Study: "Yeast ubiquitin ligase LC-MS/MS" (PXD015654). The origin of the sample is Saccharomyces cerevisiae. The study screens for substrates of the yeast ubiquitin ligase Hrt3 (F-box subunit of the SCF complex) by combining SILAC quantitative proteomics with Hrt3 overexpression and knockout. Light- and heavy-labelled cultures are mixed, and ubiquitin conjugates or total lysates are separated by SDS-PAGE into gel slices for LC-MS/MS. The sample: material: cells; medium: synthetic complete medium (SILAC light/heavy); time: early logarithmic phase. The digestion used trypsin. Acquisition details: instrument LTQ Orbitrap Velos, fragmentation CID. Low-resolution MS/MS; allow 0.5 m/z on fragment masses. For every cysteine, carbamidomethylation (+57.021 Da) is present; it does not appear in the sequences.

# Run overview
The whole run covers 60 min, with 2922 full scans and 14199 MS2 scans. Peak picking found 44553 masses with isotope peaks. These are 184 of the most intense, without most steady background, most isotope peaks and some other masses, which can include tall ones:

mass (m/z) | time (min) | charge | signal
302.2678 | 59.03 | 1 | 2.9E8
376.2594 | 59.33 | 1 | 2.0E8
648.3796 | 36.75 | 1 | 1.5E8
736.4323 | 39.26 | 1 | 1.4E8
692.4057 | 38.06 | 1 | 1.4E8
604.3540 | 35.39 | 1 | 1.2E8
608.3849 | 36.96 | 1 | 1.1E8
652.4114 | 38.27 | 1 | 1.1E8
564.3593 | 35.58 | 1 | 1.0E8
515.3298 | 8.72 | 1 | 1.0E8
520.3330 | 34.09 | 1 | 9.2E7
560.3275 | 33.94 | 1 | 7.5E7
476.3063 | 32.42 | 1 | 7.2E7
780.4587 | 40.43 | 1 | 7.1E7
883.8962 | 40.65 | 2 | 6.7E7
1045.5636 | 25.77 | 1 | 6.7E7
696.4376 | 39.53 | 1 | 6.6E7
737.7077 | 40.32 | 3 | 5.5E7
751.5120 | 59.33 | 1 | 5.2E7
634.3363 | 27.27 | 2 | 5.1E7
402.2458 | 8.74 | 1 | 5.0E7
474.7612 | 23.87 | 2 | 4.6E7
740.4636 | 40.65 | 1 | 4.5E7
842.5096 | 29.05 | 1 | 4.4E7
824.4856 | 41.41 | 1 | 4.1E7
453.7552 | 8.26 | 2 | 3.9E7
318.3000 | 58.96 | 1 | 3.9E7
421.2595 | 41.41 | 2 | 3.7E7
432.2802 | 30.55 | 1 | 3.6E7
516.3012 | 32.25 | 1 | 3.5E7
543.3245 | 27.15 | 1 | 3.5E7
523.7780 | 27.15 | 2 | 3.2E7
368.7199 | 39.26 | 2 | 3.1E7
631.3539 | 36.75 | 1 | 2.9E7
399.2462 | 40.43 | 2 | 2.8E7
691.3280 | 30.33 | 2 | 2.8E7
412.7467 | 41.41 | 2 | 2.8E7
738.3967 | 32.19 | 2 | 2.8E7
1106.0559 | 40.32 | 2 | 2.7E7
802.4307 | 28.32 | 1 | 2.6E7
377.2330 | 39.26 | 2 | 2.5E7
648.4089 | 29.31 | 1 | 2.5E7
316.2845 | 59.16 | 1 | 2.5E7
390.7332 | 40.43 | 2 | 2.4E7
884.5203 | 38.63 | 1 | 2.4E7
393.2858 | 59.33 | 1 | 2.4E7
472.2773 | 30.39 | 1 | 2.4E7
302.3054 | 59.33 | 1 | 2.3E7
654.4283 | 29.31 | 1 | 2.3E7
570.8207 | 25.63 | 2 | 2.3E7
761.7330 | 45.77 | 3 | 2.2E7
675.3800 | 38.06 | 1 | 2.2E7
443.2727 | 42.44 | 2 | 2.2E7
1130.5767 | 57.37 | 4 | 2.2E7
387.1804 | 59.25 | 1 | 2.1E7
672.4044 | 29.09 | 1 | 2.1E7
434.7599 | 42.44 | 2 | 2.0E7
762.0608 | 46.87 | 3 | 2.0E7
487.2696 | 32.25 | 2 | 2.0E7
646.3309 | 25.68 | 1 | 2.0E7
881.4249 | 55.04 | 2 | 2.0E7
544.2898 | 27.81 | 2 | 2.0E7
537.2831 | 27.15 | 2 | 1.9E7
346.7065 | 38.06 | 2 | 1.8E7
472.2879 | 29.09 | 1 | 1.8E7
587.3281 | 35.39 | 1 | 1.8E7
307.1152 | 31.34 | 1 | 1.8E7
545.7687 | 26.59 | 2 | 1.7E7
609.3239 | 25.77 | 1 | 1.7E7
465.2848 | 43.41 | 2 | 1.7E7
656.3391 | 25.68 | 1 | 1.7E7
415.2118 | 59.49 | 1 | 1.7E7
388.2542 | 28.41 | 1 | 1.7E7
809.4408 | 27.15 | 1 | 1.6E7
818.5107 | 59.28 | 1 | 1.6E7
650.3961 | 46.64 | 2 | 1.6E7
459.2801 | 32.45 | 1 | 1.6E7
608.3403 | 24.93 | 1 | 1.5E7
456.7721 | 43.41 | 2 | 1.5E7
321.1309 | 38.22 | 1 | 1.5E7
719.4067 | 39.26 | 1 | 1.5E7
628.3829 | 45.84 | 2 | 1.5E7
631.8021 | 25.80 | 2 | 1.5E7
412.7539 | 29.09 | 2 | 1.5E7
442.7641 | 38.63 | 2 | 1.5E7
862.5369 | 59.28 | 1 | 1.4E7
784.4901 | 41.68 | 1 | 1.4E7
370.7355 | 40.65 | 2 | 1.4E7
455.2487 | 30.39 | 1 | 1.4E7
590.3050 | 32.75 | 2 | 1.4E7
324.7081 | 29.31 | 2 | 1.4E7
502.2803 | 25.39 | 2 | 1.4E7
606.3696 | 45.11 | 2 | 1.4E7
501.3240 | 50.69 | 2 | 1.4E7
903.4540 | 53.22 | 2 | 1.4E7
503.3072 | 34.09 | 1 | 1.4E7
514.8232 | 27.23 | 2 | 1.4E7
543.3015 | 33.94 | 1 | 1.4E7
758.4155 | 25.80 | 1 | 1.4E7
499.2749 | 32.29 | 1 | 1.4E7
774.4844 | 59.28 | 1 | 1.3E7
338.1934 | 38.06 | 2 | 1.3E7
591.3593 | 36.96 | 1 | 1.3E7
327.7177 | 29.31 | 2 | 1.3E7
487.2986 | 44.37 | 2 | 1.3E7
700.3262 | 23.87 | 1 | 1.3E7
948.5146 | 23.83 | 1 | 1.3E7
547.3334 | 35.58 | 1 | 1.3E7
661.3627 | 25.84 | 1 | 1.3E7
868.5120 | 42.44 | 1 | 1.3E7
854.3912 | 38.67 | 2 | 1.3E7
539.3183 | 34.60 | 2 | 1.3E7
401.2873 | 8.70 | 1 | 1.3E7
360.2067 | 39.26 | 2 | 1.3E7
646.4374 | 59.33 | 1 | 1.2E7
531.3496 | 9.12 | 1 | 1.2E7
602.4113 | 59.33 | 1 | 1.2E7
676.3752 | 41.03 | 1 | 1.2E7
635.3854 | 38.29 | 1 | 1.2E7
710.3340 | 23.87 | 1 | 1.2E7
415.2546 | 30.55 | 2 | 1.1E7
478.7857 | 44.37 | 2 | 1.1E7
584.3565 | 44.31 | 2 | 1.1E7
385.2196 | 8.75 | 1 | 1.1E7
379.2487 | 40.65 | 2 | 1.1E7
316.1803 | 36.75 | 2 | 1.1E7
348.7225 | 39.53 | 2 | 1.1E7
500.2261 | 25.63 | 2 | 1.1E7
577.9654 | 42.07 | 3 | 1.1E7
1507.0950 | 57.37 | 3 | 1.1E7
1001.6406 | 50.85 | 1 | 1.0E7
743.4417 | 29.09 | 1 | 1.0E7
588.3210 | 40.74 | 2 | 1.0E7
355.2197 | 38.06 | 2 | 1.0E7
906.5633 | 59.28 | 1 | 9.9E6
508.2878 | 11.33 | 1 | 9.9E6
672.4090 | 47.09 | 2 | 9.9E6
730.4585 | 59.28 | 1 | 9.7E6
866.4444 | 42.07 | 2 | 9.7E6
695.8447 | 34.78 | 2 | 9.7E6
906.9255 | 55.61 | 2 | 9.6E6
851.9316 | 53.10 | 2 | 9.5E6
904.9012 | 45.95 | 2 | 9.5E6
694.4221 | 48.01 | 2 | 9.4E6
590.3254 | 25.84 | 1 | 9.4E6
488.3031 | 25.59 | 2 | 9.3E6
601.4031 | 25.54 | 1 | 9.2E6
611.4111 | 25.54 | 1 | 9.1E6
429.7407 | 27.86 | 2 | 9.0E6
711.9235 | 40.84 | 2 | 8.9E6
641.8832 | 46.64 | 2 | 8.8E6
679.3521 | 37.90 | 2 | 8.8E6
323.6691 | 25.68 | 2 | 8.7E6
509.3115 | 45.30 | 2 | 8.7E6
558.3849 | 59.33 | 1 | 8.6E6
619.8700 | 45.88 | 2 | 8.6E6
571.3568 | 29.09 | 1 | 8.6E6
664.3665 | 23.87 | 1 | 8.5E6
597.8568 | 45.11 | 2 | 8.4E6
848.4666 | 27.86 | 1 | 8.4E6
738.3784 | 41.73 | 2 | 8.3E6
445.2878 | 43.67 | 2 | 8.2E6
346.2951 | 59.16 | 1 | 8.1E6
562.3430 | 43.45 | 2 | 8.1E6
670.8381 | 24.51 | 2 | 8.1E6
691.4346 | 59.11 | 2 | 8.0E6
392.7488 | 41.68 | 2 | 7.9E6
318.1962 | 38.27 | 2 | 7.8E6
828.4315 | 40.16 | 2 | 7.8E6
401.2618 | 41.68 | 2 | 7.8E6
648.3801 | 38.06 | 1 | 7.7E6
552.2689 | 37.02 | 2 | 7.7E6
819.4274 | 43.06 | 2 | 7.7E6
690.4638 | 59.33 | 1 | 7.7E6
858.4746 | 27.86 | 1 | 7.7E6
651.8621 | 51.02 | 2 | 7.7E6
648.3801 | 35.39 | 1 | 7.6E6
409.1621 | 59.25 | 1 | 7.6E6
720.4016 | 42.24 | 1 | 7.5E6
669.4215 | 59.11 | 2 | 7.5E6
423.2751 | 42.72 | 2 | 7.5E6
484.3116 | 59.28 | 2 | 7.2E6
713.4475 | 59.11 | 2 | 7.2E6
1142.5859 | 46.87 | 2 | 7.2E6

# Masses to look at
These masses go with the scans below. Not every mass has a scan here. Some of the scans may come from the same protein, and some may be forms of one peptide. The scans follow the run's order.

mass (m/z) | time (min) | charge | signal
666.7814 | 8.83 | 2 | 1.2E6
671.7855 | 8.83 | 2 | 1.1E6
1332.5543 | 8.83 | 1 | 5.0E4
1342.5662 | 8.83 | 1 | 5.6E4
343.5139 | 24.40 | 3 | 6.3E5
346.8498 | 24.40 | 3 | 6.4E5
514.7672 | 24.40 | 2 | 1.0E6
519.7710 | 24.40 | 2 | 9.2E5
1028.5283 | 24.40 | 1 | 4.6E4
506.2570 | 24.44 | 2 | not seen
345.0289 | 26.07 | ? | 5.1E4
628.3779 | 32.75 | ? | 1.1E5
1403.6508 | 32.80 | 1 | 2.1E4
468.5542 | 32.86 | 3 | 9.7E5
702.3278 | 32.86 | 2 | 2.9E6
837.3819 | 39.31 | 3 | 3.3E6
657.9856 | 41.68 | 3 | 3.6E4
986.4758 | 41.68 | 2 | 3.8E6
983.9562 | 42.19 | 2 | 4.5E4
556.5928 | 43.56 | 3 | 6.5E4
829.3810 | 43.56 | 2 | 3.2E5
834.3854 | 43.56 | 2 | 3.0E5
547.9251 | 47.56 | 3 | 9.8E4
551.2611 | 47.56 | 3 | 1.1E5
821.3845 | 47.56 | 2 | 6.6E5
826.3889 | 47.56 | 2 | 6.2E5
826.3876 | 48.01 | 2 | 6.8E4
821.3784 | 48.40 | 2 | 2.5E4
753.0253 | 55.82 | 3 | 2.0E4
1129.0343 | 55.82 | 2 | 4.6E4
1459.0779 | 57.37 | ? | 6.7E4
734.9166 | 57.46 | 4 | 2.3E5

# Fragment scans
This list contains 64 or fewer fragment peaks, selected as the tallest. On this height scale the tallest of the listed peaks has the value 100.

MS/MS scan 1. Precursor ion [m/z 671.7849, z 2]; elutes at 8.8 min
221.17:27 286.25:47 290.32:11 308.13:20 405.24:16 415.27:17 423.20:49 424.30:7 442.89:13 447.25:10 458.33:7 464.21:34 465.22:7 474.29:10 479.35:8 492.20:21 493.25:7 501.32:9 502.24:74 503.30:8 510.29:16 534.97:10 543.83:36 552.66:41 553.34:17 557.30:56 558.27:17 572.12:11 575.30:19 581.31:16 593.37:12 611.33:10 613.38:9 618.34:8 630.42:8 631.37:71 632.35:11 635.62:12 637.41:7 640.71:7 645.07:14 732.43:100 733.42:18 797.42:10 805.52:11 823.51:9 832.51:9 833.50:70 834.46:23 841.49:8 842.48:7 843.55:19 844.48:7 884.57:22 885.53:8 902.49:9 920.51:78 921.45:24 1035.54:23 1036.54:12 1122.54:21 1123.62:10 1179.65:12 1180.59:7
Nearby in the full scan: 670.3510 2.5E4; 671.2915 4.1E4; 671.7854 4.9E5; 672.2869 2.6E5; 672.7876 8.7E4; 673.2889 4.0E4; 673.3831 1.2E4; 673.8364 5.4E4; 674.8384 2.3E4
Fragment assignments: 286.25 y2, 415.27 y3, 502.24 y4, 631.37 y5, 732.43 y6, 833.50 y7, 920.51 y8, 1035.54 y9, 1122.54 y10, 1179.65 y11, 221.17 b2, 308.13 b3, 423.20 b4, 510.29 b5, 611.33 b6, 841.49 b8, 613.38 y5-H2O, 902.49 y8-H2O, 405.24 b4-H2O, 492.20 b5-H2O, 593.37 b6-H2O, 424.30 b4 M+1, 503.30 y4 M+1, 632.35 y5 M+1, 733.42 y6 M+1, 834.46 y7 M+1, 921.45 y8 M+1, 1036.54 y9 M+1, 1123.62 y10 M+1, 1180.59 y11 M+1
Candidate: YGSDSTTESETR(+10.01) [very high, 99%]
From: Nicotinamide/nicotinic acid mononucleotide adenylyltransferase 1 (NMA1, Q06178)

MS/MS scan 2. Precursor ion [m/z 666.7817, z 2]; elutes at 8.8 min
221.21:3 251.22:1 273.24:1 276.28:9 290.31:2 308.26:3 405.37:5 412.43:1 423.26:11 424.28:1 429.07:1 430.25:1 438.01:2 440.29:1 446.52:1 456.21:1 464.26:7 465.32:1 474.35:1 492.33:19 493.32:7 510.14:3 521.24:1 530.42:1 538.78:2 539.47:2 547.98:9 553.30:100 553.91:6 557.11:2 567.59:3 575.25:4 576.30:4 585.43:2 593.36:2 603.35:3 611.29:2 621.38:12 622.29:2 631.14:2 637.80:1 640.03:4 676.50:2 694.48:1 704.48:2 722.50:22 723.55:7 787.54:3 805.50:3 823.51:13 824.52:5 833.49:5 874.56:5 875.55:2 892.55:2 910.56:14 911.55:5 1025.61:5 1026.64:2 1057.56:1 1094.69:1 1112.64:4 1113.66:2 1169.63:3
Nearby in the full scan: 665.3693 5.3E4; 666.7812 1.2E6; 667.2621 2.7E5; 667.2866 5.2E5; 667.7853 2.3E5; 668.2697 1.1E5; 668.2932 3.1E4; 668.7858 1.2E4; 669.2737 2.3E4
Compared with scan 1, this peptide measures about 10.01 Da lighter. Shared peaks include scan 1's b2, b3 and b4. Shifted by that mass: that scan's y2 to 276.28, y3 to 405.37, y5 to 621.38, y6 to 722.50, y7 to 823.51.
Fragment assignments: 276.28 y2, 405.37 y3, 621.38 y5, 722.50 y6, 823.51 y7, 910.56 y8, 1025.61 y9, 1112.64 y10, 1169.63 y11, 221.21 b2, 308.26 b3, 423.26 b4, 1057.56 b10, 603.35 y5-H2O, 704.48 y6-H2O, 805.50 y7-H2O, 892.55 y8-H2O, 547.98 y10-H2O(2+), 492.33 y4 or b5-H2O, 424.28 b4 M+1, 622.29 y5 M+1, 723.55 y6 M+1, 824.52 y7 M+1, 911.55 y8 M+1, 1026.64 y9 M+1, 1113.66 y10 M+1
Candidate: YGSDSTTESETR [very high, 99%]
From: Nicotinamide/nicotinic acid mononucleotide adenylyltransferase 1 (NMA1, Q06178)

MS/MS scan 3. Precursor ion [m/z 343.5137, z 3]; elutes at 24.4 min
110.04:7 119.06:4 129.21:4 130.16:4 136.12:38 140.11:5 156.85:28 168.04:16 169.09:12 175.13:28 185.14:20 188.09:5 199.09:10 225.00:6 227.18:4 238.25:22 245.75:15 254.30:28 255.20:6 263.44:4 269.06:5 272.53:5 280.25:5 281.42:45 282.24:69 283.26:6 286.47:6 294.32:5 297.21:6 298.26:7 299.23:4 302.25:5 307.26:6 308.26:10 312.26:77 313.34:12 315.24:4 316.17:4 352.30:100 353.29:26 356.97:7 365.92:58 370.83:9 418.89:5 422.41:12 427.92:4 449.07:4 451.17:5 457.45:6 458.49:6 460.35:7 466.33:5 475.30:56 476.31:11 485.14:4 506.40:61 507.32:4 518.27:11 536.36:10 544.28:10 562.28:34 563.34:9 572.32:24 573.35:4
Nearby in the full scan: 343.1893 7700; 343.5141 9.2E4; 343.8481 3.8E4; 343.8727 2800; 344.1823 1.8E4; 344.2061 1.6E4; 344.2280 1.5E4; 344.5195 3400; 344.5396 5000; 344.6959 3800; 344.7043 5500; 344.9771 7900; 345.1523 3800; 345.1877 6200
Fragment assignments: 175.13 y1, 312.26 y2, 156.85 y2(2+), 475.30 y3, 562.28 y4, 281.42 y4(2+), 365.92 y6(2+), 422.41 y7(2+), 168.04 b2-H2O, 536.36 b6-H2O, 238.25 y3(2+) or y6-H2O(3+), 110.04 imm(H), 136.12 imm(Y), 476.31 y3 M+1, 563.34 y4 M+1
Candidate: QGLAPSYHR [very high, 99%]
From: Nicotinamide/nicotinic acid mononucleotide adenylyltransferase 1 (NMA1, Q06178)

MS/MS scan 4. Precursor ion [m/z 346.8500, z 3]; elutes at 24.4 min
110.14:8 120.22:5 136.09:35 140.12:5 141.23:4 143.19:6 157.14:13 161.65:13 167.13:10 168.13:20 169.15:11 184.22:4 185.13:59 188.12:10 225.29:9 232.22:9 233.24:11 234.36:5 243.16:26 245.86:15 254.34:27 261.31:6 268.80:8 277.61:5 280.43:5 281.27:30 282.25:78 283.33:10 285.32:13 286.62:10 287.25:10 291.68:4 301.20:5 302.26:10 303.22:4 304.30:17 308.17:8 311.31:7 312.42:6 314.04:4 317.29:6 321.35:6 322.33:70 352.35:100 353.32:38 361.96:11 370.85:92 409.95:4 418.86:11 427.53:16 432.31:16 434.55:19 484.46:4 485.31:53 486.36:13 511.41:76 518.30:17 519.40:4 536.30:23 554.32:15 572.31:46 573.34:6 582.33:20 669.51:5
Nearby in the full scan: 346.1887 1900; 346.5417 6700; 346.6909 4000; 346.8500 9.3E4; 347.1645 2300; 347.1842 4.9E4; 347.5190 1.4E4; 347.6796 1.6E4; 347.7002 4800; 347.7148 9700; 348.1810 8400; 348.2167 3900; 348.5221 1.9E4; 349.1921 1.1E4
Compared with scan 3, this peptide measures about 10.01 Da heavier. Shifted by that mass, divided by the ion's charge: scan 3's y1 to 185.13, y2 to 322.33, y2(2+) to 161.65, y3 to 485.31, y4 to 572.31.
Fragment assignments: 185.13 y1, 322.33 y2, 161.65 y2(2+), 485.31 y3, 243.16 y3(2+), 572.31 y4, 286.62 y4(2+), 370.85 y6(2+), 554.32 b6, 167.13 y1-H2O, 225.29 b5-H2O(2+), 536.30 b6-H2O, 268.80 b6-H2O(2+), 168.13 b2-H2O or y1-NH3, 304.30 y8(3+) or y2-H2O, 427.53 y7(2+) or b8(2+), 110.14 imm(H), 136.09 imm(Y), 486.36 y3 M+1, 573.34 y4 M+1
Candidate: QGLAPSYHR(+10.01) [very high, 99%]
From: Nicotinamide/nicotinic acid mononucleotide adenylyltransferase 1 (NMA1, Q06178)

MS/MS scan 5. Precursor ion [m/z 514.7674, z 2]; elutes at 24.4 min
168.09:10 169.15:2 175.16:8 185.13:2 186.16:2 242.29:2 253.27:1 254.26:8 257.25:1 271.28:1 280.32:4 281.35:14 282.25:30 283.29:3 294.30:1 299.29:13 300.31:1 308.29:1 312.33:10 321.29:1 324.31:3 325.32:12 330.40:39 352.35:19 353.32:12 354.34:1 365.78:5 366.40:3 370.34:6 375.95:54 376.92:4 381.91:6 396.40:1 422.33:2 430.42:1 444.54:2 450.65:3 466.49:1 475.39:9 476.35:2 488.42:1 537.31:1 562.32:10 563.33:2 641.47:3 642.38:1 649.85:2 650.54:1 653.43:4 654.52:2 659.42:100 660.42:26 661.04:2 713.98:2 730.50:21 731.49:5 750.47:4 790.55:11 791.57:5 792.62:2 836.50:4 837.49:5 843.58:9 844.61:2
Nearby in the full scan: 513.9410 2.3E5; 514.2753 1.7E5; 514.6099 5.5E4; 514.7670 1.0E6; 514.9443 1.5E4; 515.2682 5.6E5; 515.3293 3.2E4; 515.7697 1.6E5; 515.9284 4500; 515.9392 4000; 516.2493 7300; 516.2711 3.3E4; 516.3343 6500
The same neutral mass as scan 3, at another charge and at about the same time. Shared peaks include scan 3's y1, y2, y3, y4, y6(2+) and y7(2+).
Fragment assignments: 175.16 y1, 312.33 y2, 475.39 y3, 562.32 y4, 659.42 y5, 330.40 y5(2+), 730.50 y6, 365.78 y6(2+), 843.58 y7, 422.33 y7(2+), 186.16 b2, 299.29 b3, 370.34 b4, 641.47 y5-H2O, 168.09 b2-H2O, 281.35 b3-H2O, 282.25 b3-NH3, 352.35 b4-H2O, 836.50 b8-H2O, 837.49 b8-NH3, 476.35 y3 M+1, 563.33 y4 M+1, 660.42 y5 M+1, 731.49 y6 M+1, 844.61 y7 M+1
Candidate: QGLAPSYHR [very high, 99%]
From: Nicotinamide/nicotinic acid mononucleotide adenylyltransferase 1 (NMA1, Q06178)

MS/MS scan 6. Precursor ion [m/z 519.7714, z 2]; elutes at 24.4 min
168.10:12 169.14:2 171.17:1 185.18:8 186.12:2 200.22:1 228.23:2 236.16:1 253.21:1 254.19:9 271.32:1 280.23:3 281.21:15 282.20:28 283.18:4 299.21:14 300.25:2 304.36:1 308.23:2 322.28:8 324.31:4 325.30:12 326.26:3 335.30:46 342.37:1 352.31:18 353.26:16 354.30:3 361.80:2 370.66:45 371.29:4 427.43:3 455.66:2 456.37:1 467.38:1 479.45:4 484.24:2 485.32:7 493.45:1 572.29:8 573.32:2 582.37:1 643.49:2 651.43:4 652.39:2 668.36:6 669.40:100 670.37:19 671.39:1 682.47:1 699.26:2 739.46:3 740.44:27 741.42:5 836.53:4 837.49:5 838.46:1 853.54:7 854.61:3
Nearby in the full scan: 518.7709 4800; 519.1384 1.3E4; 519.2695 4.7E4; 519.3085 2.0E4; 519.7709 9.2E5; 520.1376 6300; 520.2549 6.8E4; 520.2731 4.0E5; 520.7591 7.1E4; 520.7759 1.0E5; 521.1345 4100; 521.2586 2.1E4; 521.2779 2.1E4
The same neutral mass as scan 4, in a different charge state and at about the same time. Shared peaks include that scan's y1, y2, y3, y4 and y6(2+).
Fragment assignments: 185.18 y1, 322.28 y2, 485.32 y3, 572.29 y4, 669.40 y5, 335.30 y5(2+), 740.44 y6, 370.66 y6(2+), 853.54 y7, 427.43 y7(2+), 186.12 b2, 299.21 b3, 651.43 y5-H2O, 168.10 b2-H2O, 281.21 b3-H2O, 282.20 b3-NH3, 352.31 b4-H2O, 837.49 b8-NH3, 573.32 y4 M+1, 670.37 y5 M+1, 741.42 y6 M+1, 838.46 b8-NH3 M+1
Candidate: QGLAPSYHR(+10.01) [very high, 99%]
From: Nicotinamide/nicotinic acid mononucleotide adenylyltransferase 1 (NMA1, Q06178)

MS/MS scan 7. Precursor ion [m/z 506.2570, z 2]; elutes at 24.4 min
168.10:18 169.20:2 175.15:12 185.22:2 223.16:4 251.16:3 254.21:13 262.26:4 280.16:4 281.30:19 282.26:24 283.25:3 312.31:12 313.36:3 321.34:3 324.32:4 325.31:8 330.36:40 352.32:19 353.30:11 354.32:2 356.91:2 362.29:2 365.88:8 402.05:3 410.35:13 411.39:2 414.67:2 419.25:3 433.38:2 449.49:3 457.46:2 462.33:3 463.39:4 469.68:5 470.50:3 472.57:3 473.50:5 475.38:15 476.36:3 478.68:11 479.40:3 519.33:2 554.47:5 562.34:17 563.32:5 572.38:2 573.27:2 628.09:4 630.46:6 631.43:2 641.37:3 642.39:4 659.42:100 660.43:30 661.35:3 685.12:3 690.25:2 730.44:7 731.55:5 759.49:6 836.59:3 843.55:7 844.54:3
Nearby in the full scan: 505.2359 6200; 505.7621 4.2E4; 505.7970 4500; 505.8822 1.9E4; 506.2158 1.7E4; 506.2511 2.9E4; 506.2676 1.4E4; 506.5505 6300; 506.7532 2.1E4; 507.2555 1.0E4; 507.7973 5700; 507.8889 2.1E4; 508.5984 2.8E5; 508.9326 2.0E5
Relative to scan 3, the neutral mass is about 17.02 Da lighter. Shared peaks include that scan's y1, y2, y3, y4 and y6(2+).
Fragment assignments: 175.15 y1, 312.31 y2, 475.38 y3, 562.34 y4, 659.42 y5, 330.36 y5(2+), 730.44 y6, 365.88 y6(2+), 843.55 y7, 169.20 b2, 282.26 b3, 353.30 b4, 641.37 y5-H2O, 642.39 y5-NH3, 433.38 b5-NH3, 519.33 b6-H2O, 254.21 a3, 325.31 a4, 354.32 b4 M+1, 476.36 y3 M+1, 563.32 y4 M+1, 660.43 y5 M+1, 844.54 y7 M+1
Candidate: (-17.03)-QGLAPSYHR [high, 90%]
From: Nicotinamide/nicotinic acid mononucleotide adenylyltransferase 1 (NMA1, Q06178)

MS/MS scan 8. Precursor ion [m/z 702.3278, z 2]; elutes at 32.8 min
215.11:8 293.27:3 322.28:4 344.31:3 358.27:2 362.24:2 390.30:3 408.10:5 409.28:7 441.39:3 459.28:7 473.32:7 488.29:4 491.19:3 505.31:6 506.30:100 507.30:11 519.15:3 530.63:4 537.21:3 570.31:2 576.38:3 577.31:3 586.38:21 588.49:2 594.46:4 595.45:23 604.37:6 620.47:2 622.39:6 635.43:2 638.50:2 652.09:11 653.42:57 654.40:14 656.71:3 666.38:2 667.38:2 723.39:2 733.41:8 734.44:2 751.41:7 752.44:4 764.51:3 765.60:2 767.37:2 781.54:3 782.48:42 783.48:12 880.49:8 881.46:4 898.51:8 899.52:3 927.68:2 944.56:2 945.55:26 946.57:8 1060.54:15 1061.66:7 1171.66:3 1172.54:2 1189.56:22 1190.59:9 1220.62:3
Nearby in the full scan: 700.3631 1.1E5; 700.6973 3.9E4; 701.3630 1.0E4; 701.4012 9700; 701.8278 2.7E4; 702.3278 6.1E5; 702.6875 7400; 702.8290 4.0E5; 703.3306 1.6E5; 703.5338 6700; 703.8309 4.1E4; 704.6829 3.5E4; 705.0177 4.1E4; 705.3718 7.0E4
Fragment assignments: 322.28 y2, 409.28 y3, 506.30 y4, 653.42 y5, 782.48 y6, 945.55 y7, 473.32 y7(2+), 1060.54 y8, 1189.56 y9, 595.45 y9(2+), 652.09 y10(2+), 215.11 b2, 344.31 b3, 459.28 b4, 622.39 b5, 751.41 b6, 898.51 b7, 488.29 y4-H2O, 635.43 y5-H2O, 764.51 y6-H2O, 1171.66 y9-H2O, 586.38 y9-H2O(2+), 441.39 b4-H2O, 604.37 b5-H2O, 733.41 b6-H2O, 880.49 b7-H2O, 507.30 y4 M+1, 654.40 y5 M+1, 734.44 b6-H2O M+1, 752.44 b6 M+1, 765.60 y6-H2O M+1, 783.48 y6 M+1, 881.46 b7-H2O M+1, 899.52 b7 M+1, 946.57 y7 M+1, 1061.66 y8 M+1, 1190.59 y9 M+1
Candidate: TLEDYEFPSHR(+10.01) [very high, 99%]
From: Nicotinamide/nicotinic acid mononucleotide adenylyltransferase 1 (NMA1, Q06178)

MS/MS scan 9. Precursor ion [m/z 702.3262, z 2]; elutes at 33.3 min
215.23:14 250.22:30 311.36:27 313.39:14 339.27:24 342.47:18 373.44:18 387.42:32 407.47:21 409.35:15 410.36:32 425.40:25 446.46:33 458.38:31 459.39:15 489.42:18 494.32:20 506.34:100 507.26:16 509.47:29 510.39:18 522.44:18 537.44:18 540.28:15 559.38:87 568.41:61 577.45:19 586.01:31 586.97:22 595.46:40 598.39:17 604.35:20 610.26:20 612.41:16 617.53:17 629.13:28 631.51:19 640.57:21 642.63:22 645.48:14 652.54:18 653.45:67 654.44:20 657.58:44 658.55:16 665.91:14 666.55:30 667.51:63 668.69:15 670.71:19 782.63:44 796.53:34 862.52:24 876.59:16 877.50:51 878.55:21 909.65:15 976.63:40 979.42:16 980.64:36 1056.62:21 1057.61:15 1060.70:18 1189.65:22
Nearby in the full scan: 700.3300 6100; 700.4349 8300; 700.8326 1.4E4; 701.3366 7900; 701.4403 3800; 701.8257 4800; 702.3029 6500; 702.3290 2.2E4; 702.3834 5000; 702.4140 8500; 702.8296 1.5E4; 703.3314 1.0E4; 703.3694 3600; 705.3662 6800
The same precursor as scan 8. Shared peaks include that scan's b2, y3, y4, y5, y6, y8, y9 and y9(2+).
Fragment assignments: 409.35 y3, 506.34 y4, 653.45 y5, 782.63 y6, 1060.70 y8, 1189.65 y9, 595.46 y9(2+), 215.23 b2, 489.42 y4-NH3, 604.35 b5-H2O, 507.26 y4 M+1, 654.44 y5 M+1
Candidate: TLEDYEFPSHR(+10.01) [very high, 99%]
From: Nicotinamide/nicotinic acid mononucleotide adenylyltransferase 1 (NMA1, Q06178)

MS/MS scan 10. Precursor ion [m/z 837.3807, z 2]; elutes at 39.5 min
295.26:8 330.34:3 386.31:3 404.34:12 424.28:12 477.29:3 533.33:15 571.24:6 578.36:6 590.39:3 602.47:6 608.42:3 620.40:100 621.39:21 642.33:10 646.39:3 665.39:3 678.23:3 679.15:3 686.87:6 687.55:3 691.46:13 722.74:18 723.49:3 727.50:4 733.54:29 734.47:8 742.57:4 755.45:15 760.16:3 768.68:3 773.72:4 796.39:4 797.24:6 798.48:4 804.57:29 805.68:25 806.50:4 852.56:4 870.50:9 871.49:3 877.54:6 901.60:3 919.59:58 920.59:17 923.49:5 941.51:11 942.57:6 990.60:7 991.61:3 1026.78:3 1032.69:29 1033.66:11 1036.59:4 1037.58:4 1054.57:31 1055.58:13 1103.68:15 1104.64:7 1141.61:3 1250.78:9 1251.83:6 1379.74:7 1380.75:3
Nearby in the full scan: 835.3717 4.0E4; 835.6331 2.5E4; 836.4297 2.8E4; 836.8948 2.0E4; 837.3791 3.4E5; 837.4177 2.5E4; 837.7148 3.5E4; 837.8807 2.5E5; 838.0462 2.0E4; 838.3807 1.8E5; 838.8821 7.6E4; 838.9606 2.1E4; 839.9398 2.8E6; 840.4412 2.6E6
Fragment assignments: 404.34 y3, 533.33 y4, 620.40 y5, 733.54 y6, 804.57 y7, 919.59 y8, 1032.69 y9, 1103.68 y10, 1250.78 y11, 1379.74 y12, 295.26 b2, 424.28 b3, 571.24 b4, 642.33 b5, 755.45 b6, 870.50 b7, 941.51 b8, 1054.57 b9, 1141.61 b10, 386.31 y3-H2O, 602.47 y5-H2O, 901.60 y8-H2O, 852.56 b7-H2O, 923.49 b8-H2O, 1036.59 b9-H2O, 727.50 a6, 621.39 y5 M+1, 734.47 y6 M+1, 871.49 b7 M+1, 920.59 y8 M+1, 942.57 b8 M+1, 1033.66 y9 M+1, 1055.58 b9 M+1, 1104.64 y10 M+1, 1251.83 y11 M+1
Candidate: M(+15.99)FEM(+15.99)ALDAISEQTR [very high, 99%]
From: Nicotinamide/nicotinic acid mononucleotide adenylyltransferase 1 (NMA1, Q06178)

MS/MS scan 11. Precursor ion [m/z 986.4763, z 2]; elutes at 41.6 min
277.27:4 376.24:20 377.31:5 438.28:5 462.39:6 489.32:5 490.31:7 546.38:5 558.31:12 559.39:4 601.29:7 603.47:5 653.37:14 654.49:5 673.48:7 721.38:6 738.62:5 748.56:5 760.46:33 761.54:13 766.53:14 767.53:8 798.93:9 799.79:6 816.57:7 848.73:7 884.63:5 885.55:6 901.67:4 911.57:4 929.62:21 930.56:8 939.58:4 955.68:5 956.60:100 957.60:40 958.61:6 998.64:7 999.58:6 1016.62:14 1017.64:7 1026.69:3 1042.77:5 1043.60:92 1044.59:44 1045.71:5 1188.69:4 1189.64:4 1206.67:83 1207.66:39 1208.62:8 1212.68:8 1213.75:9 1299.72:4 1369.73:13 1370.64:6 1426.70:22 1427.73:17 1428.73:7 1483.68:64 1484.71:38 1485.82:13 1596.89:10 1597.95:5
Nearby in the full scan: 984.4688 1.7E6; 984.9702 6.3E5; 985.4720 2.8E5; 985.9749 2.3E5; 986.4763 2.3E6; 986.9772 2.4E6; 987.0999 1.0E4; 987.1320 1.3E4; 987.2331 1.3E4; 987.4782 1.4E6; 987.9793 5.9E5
Fragment assignments: 558.31 y4, 673.48 y5, 760.46 y6, 956.60 y8, 1043.60 y9, 1206.67 y10, 1369.73 y11, 1426.70 y12, 1483.68 y13, 1596.89 y14, 798.93 y14(2+), 848.73 y15(2+), 277.27 b2, 376.24 b3, 489.32 b4, 546.38 b5, 603.47 b6, 766.53 b7, 929.62 b8, 1016.62 b9, 1212.68 b11, 1299.72 b12, 939.58 y8-NH3, 1188.69 y10-H2O, 748.56 b7-H2O, 911.57 b8-H2O, 998.64 b9-H2O, 738.62 a7, 377.31 b3 M+1, 559.39 y4 M+1, 761.54 y6 M+1, 767.53 b7 M+1, 930.56 b8 M+1, 957.60 y8 M+1, 1017.64 b9 M+1, 1044.59 y9 M+1, 1207.66 y10 M+1, 1370.64 y11 M+1, 1427.73 y12 M+1, 1484.71 y13 M+1, 1597.95 y14 M+1
Candidate: FEVIGGYYSPVSDNYQK(+6.02) [very high, 99%]
From: Nicotinamide/nicotinic acid mononucleotide adenylyltransferase 1 (NMA1, Q06178)

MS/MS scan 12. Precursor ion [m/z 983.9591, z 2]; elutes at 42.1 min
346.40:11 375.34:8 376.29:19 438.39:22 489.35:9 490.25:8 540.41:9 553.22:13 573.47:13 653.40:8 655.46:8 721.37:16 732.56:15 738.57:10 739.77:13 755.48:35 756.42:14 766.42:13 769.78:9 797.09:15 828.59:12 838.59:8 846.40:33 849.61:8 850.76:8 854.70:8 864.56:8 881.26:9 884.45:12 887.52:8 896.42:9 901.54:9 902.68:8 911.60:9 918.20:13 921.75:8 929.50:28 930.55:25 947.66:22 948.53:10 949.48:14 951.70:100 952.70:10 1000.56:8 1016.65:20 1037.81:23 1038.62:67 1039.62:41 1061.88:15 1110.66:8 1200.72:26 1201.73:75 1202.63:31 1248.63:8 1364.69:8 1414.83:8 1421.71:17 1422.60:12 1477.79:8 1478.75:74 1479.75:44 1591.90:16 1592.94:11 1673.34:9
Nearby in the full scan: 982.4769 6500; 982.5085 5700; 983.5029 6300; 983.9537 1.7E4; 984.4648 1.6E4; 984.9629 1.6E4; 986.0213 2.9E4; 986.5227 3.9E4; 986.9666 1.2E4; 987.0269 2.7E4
Relative to scan 11, this peptide measures about 5.03 Da lighter. The peaks in common include scan 11's b3, b4, b7, b8 and b9. Moved by the same mass: scan 11's y6 to 755.48, y8 to 951.70, y9 to 1038.62, y10 to 1201.73, y11 to 1364.69.
Fragment assignments: 438.39 y3, 755.48 y6, 854.70 y7, 951.70 y8, 1038.62 y9, 1201.73 y10, 1364.69 y11, 1421.71 y12, 1478.75 y13, 1591.90 y14, 376.29 b3, 489.35 b4, 766.42 b7, 929.50 b8, 1016.65 b9, 1414.83 b13, 911.60 b8-H2O, 738.57 a7, 901.54 a8 or y16-H2O(2+), 756.42 y6 M+1, 952.70 y8 M+1, 1039.62 y9 M+1, 1202.63 y10 M+1, 1422.60 y12 M+1, 1479.75 y13 M+1, 1592.94 y14 M+1
Candidate: FEVIGGYYSPVSDN(+0.98)YQK [moderate, 80%]; else FEVIGGYYSPVSDNYQ(+0.98)K [very low, 20%]
From: Nicotinamide/nicotinic acid mononucleotide adenylyltransferase 1 (NMA1, Q06178)

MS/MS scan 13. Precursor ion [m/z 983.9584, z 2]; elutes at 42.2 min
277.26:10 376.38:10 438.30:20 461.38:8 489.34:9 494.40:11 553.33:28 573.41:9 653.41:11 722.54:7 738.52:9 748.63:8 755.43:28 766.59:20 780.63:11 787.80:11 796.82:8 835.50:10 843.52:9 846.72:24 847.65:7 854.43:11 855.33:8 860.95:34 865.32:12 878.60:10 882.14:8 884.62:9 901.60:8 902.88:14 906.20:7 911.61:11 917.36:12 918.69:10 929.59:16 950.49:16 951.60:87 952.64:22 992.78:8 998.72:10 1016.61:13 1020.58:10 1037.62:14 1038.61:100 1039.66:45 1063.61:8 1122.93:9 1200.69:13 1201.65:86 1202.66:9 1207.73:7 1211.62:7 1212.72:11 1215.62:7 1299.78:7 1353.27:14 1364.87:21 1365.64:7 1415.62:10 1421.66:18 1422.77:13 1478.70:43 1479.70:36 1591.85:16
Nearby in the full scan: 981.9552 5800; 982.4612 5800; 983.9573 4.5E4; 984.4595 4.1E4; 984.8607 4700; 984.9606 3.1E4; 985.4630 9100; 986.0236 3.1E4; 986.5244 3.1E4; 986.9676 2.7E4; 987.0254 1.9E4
Compared with scan 11, this peptide measures about 5.04 Da lighter. The peaks in common include that scan's b2, b3, b4, b7, b8, b9, b11 and b12. Moved by the same mass: that scan's y4 to 553.33, y6 to 755.43, y8 to 951.60, y9 to 1038.61, y10 to 1201.65.
Fragment assignments: 438.30 y3, 553.33 y4, 755.43 y6, 854.43 y7, 951.60 y8, 1038.61 y9, 1201.65 y10, 1421.66 y12, 1478.70 y13, 1591.85 y14, 277.26 b2, 376.38 b3, 489.34 b4, 766.59 b7, 929.59 b8, 1016.61 b9, 1212.72 b11, 1299.78 b12, 1020.58 y9-H2O, 748.63 b7-H2O, 911.61 b8-H2O, 461.38 a4, 738.52 a7, 855.33 y7 M+1, 952.64 y8 M+1, 1039.66 y9 M+1, 1202.66 y10 M+1, 1422.77 y12 M+1, 1479.70 y13 M+1
Candidate: FEVIGGYYSPVSDN(+0.98)YQK [high, 90%]
From: Nicotinamide/nicotinic acid mononucleotide adenylyltransferase 1 (NMA1, Q06178)

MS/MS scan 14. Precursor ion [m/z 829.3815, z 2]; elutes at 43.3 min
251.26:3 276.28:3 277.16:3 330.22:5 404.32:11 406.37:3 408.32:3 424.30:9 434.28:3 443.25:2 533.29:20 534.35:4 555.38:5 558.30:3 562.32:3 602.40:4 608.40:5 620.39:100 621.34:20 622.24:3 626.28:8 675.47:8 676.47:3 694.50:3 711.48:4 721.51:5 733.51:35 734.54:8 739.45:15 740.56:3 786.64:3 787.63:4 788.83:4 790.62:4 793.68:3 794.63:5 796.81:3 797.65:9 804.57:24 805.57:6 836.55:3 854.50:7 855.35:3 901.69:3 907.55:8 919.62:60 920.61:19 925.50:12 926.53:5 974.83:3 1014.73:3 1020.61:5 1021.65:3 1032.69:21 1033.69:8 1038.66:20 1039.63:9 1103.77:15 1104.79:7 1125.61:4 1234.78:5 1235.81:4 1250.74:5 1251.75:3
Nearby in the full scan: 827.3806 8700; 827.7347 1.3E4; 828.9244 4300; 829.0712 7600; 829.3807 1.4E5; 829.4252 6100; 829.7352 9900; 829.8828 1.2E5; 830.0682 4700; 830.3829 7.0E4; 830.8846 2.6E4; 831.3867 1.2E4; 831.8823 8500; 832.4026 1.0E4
Relative to scan 10, this peptide measures about 16.00 Da lighter. The peaks in common include that scan's y3, y4, y5, y6, y7, y8, y9 and y10. Shifted by that mass: scan 10's b4 to 555.38, b5 to 626.28, b6 to 739.45, b7 to 854.50, b8 to 925.50.
Fragment assignments: 276.28 y2, 404.32 y3, 533.29 y4, 620.39 y5, 733.51 y6, 804.57 y7, 919.62 y8, 1032.69 y9, 1103.77 y10, 1234.78 y11, 424.30 b3, 555.38 b4, 626.28 b5, 739.45 b6, 854.50 b7, 925.50 b8, 1038.66 b9, 1125.61 b10, 602.40 y5-H2O, 1014.73 y9-H2O, 277.16 b2-H2O, 406.37 b3-H2O, 608.40 b5-H2O, 721.51 b6-H2O, 836.55 b7-H2O, 907.55 b8-H2O, 1020.61 b9-H2O, 711.48 a6, 534.35 y4 M+1, 621.34 y5 M+1, 734.54 y6 M+1, 740.56 b6 M+1, 805.57 y7 M+1, 855.35 b7 M+1, 920.61 y8 M+1, 926.53 b8 M+1, 1021.65 b9-H2O M+1, 1033.69 y9 M+1, 1039.63 b9 M+1, 1104.79 y10 M+1, 1235.81 y11 M+1
Candidate: M(+15.99)FEMALDAISEQTR [high, 85%]; else MFEM(+15.99)ALDAISEQTR [very low, 10%]
From: Nicotinamide/nicotinic acid mononucleotide adenylyltransferase 1 (NMA1, Q06178)

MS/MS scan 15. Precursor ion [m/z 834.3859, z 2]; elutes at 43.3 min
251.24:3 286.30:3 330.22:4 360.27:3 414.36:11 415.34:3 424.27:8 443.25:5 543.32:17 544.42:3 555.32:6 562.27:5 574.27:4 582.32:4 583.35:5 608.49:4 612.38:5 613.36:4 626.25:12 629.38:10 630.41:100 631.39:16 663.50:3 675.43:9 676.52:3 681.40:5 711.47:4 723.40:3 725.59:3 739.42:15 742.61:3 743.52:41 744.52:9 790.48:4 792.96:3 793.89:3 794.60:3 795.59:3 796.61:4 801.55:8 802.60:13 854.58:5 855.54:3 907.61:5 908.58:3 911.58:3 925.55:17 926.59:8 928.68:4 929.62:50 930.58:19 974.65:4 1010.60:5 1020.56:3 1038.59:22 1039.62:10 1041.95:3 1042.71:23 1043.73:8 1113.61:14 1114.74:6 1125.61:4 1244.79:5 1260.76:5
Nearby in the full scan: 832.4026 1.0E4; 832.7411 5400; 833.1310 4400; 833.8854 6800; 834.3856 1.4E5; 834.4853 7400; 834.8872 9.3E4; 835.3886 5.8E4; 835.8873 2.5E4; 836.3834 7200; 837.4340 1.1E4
Relative to scan 14, the neutral mass is about 10.01 Da heavier. Recurring here: that scan's b3, b4, b5, b6, b7, b8, b9 and b10. Shifted by that mass: that scan's y2 to 286.30, y3 to 414.36, y4 to 543.32, y5 to 630.41, y6 to 743.52.
Fragment assignments: 286.30 y2, 414.36 y3, 543.32 y4, 630.41 y5, 743.52 y6, 929.62 y8, 1042.71 y9, 1113.61 y10, 1244.79 y11, 424.27 b3, 555.32 b4, 626.25 b5, 739.42 b6, 854.58 b7, 925.55 b8, 1038.59 b9, 1125.61 b10, 612.38 y5-H2O, 725.59 y6-H2O, 796.61 y7-H2O, 911.58 y8-H2O, 907.61 b8-H2O, 1020.56 b9-H2O, 711.47 a6, 1010.60 a9, 415.34 y3 M+1, 544.42 y4 M+1, 631.39 y5 M+1, 744.52 y6 M+1, 855.54 b7 M+1, 908.58 b8-H2O M+1, 926.59 b8 M+1, 930.58 y8 M+1, 1039.62 b9 M+1, 1043.73 y9 M+1, 1114.74 y10 M+1
Candidate: M(+15.99)FEMALDAISEQTR(+10.01) [high, 90%]; else MFEM(+15.99)ALDAISEQTR(+10.01) [very low, 10%]
From: Nicotinamide/nicotinic acid mononucleotide adenylyltransferase 1 (NMA1, Q06178)

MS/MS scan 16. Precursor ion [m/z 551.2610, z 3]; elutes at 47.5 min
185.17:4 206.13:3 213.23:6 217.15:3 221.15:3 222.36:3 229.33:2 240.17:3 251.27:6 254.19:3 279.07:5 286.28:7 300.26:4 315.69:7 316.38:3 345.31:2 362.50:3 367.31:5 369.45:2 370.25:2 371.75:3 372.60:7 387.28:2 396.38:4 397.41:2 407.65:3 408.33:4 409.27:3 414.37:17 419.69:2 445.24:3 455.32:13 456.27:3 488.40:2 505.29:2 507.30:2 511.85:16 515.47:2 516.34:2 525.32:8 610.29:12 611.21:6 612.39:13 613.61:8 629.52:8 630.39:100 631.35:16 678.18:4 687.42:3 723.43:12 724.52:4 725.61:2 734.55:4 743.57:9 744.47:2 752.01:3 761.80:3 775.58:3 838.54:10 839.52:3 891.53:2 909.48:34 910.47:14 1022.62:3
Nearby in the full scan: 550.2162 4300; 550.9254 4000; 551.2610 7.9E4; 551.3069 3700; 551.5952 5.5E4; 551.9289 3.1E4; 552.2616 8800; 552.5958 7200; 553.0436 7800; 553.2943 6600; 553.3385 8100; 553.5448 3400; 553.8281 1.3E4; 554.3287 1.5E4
Compared with scan 15, the neutral mass is about 16.00 Da lighter. Shared peaks include that scan's y2, y3, y5 and y6. Moved by the same mass: that scan's b5 to 610.29, b6 to 723.43, b7 to 838.54, b8 to 909.48, b9 to 1022.62.
Fragment assignments: 185.17 y1, 286.28 y2, 414.37 y3, 630.39 y5, 743.57 y6, 687.42 y12(2+), 610.29 b5, 723.43 b6, 838.54 b7, 909.48 b8, 455.32 b8(2+), 1022.62 b9, 511.85 b9(2+), 734.55 b13(2+), 396.38 y3-H2O, 525.32 y4-H2O, 612.39 y5-H2O, 251.27 a2, 611.21 b5 M+1, 631.35 y5 M+1, 724.52 b6 M+1, 744.47 y6 M+1, 839.52 b7 M+1, 910.47 b8 M+1
Candidate: MFEMALDAISEQTR(+10.01) [very high, 99%]
From: Nicotinamide/nicotinic acid mononucleotide adenylyltransferase 1 (NMA1, Q06178)

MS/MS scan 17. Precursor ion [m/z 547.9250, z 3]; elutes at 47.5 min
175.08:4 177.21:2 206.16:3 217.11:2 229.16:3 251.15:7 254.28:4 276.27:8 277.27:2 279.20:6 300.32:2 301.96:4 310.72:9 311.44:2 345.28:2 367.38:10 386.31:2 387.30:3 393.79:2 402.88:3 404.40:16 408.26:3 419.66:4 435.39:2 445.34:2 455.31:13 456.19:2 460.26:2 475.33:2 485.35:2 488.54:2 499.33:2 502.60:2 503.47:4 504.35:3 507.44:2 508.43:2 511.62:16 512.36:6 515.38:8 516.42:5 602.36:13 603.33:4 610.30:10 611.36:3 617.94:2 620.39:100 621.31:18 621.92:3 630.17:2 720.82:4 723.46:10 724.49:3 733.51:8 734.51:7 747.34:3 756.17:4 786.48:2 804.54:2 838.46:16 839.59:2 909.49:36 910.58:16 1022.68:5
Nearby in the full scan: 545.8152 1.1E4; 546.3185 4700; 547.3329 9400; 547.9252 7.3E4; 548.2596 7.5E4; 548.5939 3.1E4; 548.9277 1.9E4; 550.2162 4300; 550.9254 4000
Compared with scan 16, the neutral mass is about 10.01 Da lighter. Shared peaks include that scan's b5, b6, b7, b8, b8(2+), b9 and b9(2+). Moved by the same mass: that scan's y2 to 276.27, y3 to 404.40, y5 to 620.39, y6 to 733.51.
Fragment assignments: 276.27 y2, 404.40 y3, 620.39 y5, 310.72 y5(2+), 733.51 y6, 367.38 y6(2+), 804.54 y7, 402.88 y7(2+), 460.26 y8(2+), 617.94 y11(2+), 756.17 y13(2+), 279.20 b2, 408.26 b3, 610.30 b5, 723.46 b6, 838.46 b7, 909.49 b8, 455.31 b8(2+), 1022.68 b9, 511.62 b9(2+), 386.31 y3-H2O, 387.30 y3-NH3, 515.38 y4-H2O, 602.36 y5-H2O, 251.15 a2, 611.36 b5 M+1, 621.31 y5 M+1, 724.49 b6 M+1, 839.59 b7 M+1, 910.58 b8 M+1
Candidate: MFEMALDAISEQTR [very high, 99%]
From: Nicotinamide/nicotinic acid mononucleotide adenylyltransferase 1 (NMA1, Q06178)

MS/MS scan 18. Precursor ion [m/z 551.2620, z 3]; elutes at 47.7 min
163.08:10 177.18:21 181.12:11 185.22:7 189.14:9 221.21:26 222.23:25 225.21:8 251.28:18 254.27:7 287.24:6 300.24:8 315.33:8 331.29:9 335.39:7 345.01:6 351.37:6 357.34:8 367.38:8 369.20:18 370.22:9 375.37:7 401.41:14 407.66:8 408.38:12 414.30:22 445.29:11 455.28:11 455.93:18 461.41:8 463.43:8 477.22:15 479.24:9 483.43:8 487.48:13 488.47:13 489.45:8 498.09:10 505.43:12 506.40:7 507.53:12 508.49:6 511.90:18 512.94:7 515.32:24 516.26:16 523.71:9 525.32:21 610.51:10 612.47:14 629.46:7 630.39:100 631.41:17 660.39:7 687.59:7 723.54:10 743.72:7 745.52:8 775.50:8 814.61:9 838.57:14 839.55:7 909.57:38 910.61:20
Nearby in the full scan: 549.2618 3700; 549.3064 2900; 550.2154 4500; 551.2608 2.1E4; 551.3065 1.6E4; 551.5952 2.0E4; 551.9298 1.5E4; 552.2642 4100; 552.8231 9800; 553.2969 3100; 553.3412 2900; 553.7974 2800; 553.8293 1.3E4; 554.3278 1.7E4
The same precursor as scan 16 and at about the same time. Recurring here: that scan's b8, b8(2+), b9(2+), y1, y3, y5, y6 and y12(2+).
Fragment assignments: 185.22 y1, 414.30 y3, 630.39 y5, 743.72 y6, 814.61 y7, 687.59 y12(2+), 408.38 b3, 610.51 b5, 723.54 b6, 838.57 b7, 909.57 b8, 455.28 b8(2+), 511.90 b9(2+), 612.47 y5-H2O, 251.28 a2, 631.41 y5 M+1, 839.55 b7 M+1, 910.61 b8 M+1
Candidate: MFEMALDAISEQTR(+10.01) [very high, 99%]
From: Nicotinamide/nicotinic acid mononucleotide adenylyltransferase 1 (NMA1, Q06178)

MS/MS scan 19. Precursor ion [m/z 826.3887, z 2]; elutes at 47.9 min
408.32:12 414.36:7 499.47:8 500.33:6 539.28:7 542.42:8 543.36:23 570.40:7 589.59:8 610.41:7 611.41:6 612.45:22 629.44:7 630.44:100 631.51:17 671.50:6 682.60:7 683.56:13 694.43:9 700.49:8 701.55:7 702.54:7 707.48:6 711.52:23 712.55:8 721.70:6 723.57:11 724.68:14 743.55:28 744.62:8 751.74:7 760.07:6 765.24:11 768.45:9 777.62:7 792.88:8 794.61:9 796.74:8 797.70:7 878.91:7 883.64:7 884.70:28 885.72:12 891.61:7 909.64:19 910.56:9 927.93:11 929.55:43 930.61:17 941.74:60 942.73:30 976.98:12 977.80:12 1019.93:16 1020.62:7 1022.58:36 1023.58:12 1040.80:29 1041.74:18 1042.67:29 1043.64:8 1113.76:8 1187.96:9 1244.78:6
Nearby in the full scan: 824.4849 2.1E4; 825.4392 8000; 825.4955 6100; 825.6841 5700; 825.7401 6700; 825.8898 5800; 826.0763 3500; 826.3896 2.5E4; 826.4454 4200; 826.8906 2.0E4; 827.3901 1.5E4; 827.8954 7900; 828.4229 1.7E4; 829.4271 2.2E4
Same neutral mass as scan 18, in a different charge state and at about the same time. Recurring here: scan 18's b3, b5, b6, b8, y3, y5 and y6.
Fragment assignments: 414.36 y3, 543.36 y4, 630.44 y5, 743.55 y6, 929.55 y8, 1042.67 y9, 1113.76 y10, 1244.78 y11, 408.32 b3, 539.28 b4, 610.41 b5, 723.57 b6, 909.64 b8, 1022.58 b9, 612.45 y5-H2O, 891.61 b8-H2O, 631.51 y5 M+1, 744.62 y6 M+1, 910.56 b8 M+1, 930.61 y8 M+1, 1023.58 b9 M+1, 1043.64 y9 M+1
Candidate: MFEMALDAISEQTR(+10.01) [very high, 99%]
From: Nicotinamide/nicotinic acid mononucleotide adenylyltransferase 1 (NMA1, Q06178)

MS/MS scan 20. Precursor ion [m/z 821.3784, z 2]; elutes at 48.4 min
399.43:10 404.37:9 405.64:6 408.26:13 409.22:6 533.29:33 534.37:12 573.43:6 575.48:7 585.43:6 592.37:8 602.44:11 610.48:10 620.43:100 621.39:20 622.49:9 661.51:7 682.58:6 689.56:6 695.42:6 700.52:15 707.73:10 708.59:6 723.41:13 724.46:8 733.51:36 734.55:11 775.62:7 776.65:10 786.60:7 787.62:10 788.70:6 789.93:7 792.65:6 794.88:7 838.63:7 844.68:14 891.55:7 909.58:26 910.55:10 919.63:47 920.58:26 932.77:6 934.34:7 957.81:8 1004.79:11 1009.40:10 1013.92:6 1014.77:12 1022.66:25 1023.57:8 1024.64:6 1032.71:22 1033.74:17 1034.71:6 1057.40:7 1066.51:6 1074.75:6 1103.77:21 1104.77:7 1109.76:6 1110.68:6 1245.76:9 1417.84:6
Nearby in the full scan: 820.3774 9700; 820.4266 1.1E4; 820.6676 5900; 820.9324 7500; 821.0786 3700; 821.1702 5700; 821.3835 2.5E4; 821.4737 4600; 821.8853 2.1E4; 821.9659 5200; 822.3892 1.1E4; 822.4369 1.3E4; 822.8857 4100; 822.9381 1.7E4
Same neutral mass as scan 17, in a different charge state. Shared peaks include that scan's b5, b6, b7, b8, b9, y3, y5 and y6.
Fragment assignments: 404.37 y3, 533.29 y4, 620.43 y5, 733.51 y6, 919.63 y8, 1032.71 y9, 1103.77 y10, 682.58 y12(2+), 408.26 b3, 610.48 b5, 723.41 b6, 838.63 b7, 909.58 b8, 1022.66 b9, 1109.76 b10, 602.44 y5-H2O, 786.60 y7-H2O, 787.62 y7-NH3, 592.37 b5-H2O, 891.55 b8-H2O, 695.42 a6, 534.37 y4 M+1, 621.39 y5 M+1, 734.55 y6 M+1, 788.70 y7-NH3 M+1, 910.55 b8 M+1, 920.58 y8 M+1, 1023.57 b9 M+1, 1033.74 y9 M+1, 1104.77 y10 M+1
Candidate: MFEMALDAISEQTR [high, 90%]
From: Nicotinamide/nicotinic acid mononucleotide adenylyltransferase 1 (NMA1, Q06178)

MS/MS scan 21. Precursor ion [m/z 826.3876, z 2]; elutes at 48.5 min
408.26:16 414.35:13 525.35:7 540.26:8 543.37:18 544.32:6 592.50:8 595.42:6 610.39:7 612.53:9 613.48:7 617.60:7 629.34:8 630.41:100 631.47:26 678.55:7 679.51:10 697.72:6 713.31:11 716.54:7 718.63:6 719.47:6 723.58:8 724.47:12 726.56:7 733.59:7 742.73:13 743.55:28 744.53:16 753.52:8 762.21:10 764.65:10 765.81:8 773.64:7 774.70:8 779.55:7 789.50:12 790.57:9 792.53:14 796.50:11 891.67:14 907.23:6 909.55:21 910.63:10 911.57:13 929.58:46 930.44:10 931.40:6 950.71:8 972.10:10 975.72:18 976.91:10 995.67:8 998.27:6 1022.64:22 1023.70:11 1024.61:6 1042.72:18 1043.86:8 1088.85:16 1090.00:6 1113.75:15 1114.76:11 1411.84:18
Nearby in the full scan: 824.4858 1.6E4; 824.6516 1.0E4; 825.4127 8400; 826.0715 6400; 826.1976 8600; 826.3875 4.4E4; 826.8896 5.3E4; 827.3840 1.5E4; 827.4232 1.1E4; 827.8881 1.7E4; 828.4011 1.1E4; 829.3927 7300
The same neutral mass as scan 16, in a different charge state. Recurring here: scan 16's b5, b6, b8, b9, y3, y5 and y6.
Fragment assignments: 414.35 y3, 543.37 y4, 630.41 y5, 743.55 y6, 929.58 y8, 1042.72 y9, 1113.75 y10, 408.26 b3, 610.39 b5, 723.58 b6, 909.55 b8, 1022.64 b9, 525.35 y4-H2O, 726.56 y6-NH3, 796.50 y7-H2O, 911.57 y8-H2O, 678.55 y12-H2O(2+), 592.50 b5-H2O, 544.32 y4 M+1, 631.47 y5 M+1, 744.53 y6 M+1, 910.63 b8 M+1, 930.44 y8 M+1, 1023.70 b9 M+1, 1043.86 y9 M+1, 1114.76 y10 M+1
Candidate: MFEMALDAISEQTR(+10.01) [very high, 99%]
From: Nicotinamide/nicotinic acid mononucleotide adenylyltransferase 1 (NMA1, Q06178)

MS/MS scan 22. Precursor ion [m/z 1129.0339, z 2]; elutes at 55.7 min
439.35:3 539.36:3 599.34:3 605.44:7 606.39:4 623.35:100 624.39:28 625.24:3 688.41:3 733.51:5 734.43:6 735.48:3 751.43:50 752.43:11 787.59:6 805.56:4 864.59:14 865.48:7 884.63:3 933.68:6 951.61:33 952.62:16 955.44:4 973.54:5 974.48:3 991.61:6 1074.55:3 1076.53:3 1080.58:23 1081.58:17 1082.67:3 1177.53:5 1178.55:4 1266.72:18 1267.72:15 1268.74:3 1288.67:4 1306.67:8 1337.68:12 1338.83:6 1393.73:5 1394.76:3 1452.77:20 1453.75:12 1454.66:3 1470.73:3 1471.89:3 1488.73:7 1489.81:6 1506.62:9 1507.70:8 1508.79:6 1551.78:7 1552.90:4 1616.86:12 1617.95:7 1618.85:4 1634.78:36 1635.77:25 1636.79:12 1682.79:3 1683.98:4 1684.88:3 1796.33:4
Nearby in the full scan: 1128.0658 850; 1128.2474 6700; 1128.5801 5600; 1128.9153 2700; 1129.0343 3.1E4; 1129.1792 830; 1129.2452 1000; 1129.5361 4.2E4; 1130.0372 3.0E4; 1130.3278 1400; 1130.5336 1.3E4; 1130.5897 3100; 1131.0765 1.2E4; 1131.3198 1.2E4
Fragment assignments: 439.35 y3, 623.35 y5, 751.43 y6, 864.59 y7, 951.61 y8, 1080.58 y9, 1266.72 y10, 1337.68 y11, 1452.77 y12, 1551.78 y13, 1682.79 y14, 805.56 b7, 1177.53 b10, 1306.67 b11, 1393.73 b12, 1506.62 b13, 1634.78 b14, 605.44 y5-H2O, 733.51 y6-H2O, 734.43 y6-NH3, 688.41 b6-H2O, 973.54 b9-H2O, 1288.67 b11-H2O, 1488.73 b13-H2O, 1616.86 b14-H2O, 624.39 y5 M+1, 735.48 y6-NH3 M+1, 752.43 y6 M+1, 865.48 y7 M+1, 952.62 y8 M+1, 1081.58 y9 M+1, 1178.55 b10 M+1, 1267.72 y10 M+1, 1338.83 y11 M+1, 1394.76 b12 M+1, 1453.75 y12 M+1, 1489.81 b13-H2O M+1, 1507.70 b13 M+1, 1552.90 y13 M+1, 1617.95 b14-H2O M+1, 1635.77 b14 M+1, 1683.98 y14 M+1
Candidate: TSSWLMVDAWESLQPSYTR [very high, 99%]
From: Nicotinamide/nicotinic acid mononucleotide adenylyltransferase 1 (NMA1, Q06178)

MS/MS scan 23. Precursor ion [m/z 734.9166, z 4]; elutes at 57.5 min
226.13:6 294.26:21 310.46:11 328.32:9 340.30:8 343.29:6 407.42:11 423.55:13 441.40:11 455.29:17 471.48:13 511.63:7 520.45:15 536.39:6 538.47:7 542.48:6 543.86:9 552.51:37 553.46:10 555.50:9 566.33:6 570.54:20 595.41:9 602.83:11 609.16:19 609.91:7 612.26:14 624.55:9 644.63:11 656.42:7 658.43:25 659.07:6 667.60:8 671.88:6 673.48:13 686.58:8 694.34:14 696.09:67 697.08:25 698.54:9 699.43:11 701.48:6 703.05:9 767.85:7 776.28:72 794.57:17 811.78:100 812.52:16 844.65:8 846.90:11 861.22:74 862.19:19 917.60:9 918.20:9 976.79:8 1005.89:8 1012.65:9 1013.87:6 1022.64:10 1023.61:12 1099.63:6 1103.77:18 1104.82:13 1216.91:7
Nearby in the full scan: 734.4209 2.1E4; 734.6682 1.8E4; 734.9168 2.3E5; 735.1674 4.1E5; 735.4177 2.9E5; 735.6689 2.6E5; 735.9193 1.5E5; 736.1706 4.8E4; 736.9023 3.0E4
Fragment assignments: 538.47 y4, 701.48 y5, 1012.65 y8, 1099.63 y9, 667.60 y11(2+), 696.09 y12(2+), 776.28 y13(2+), 811.78 y14(2+), 861.22 y15(2+), 917.60 y16(2+), 612.26 y16(3+), 1023.61 y18(2+), 794.57 b7, 1103.77 b10, 552.51 b10(2+), 1216.91 b11, 609.16 b11(2+), 658.43 b12(2+), 694.34 b13(2+), 536.39 b5-NH3, 1104.82 b10 M+1
Candidate: LLDPNKLPLVIVACGSFSPITYLHLR [very high, 99%]
From: Nicotinamide/nicotinic acid mononucleotide adenylyltransferase 1 (NMA1, Q06178)

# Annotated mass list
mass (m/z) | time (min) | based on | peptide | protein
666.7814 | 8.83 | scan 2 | YGSDSTTESETR | NMA1
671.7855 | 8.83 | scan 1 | YGSDSTTESETR(+10.01) | NMA1
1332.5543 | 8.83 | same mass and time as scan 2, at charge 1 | YGSDSTTESETR | NMA1
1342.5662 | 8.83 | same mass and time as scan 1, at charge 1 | YGSDSTTESETR(+10.01) | NMA1
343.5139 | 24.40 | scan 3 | QGLAPSYHR | NMA1
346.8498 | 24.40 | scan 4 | QGLAPSYHR(+10.01) | NMA1
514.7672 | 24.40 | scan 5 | QGLAPSYHR | NMA1
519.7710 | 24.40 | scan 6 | QGLAPSYHR(+10.01) | NMA1
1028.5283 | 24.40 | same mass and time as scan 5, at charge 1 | QGLAPSYHR | NMA1
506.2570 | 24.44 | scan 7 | (-17.03)-QGLAPSYHR | NMA1
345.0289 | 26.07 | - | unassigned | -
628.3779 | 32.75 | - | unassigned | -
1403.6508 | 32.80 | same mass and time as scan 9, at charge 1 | TLEDYEFPSHR(+10.01) | NMA1
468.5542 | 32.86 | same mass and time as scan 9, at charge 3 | TLEDYEFPSHR(+10.01) | NMA1
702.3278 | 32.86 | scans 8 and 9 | TLEDYEFPSHR(+10.01) | NMA1
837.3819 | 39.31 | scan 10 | M(+15.99)FEM(+15.99)ALDAISEQTR | NMA1
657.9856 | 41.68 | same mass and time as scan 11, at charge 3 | FEVIGGYYSPVSDNYQK(+6.02) | NMA1
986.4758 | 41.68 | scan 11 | FEVIGGYYSPVSDNYQK(+6.02) | NMA1
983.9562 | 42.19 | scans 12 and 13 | FEVIGGYYSPVSDN(+0.98)YQK | NMA1
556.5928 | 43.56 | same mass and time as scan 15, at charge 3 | M(+15.99)FEMALDAISEQTR(+10.01) (site uncertain) | NMA1
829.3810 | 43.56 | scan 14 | M(+15.99)FEMALDAISEQTR (site uncertain) | NMA1
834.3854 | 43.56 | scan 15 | M(+15.99)FEMALDAISEQTR(+10.01) (site uncertain) | NMA1
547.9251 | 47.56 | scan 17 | MFEMALDAISEQTR | NMA1
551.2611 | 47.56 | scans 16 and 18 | MFEMALDAISEQTR(+10.01) | NMA1
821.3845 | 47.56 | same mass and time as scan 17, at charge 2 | MFEMALDAISEQTR | NMA1
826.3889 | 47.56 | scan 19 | MFEMALDAISEQTR(+10.01) | NMA1
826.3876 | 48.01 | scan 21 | MFEMALDAISEQTR(+10.01) | NMA1
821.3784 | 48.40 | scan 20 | MFEMALDAISEQTR | NMA1
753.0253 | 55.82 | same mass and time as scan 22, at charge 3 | TSSWLMVDAWESLQPSYTR | NMA1
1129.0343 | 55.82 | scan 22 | TSSWLMVDAWESLQPSYTR | NMA1
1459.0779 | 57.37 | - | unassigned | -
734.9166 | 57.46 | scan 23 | LLDPNKLPLVIVACGSFSPITYLHLR | NMA1

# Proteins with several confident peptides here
- Scans 1, 2, 3, 4, 5, 6, 7, 8, 9, 10, 11, 12, 13, 14, 15, 16, 17, 18, 19, 20, 21, 22 and 23: 7 peptides of Nicotinamide/nicotinic acid mononucleotide adenylyltransferase 1 (NMA1, Q06178). These scans cover residues 109-120, 143-153, 158-223 and 234-252 of its 401 residues.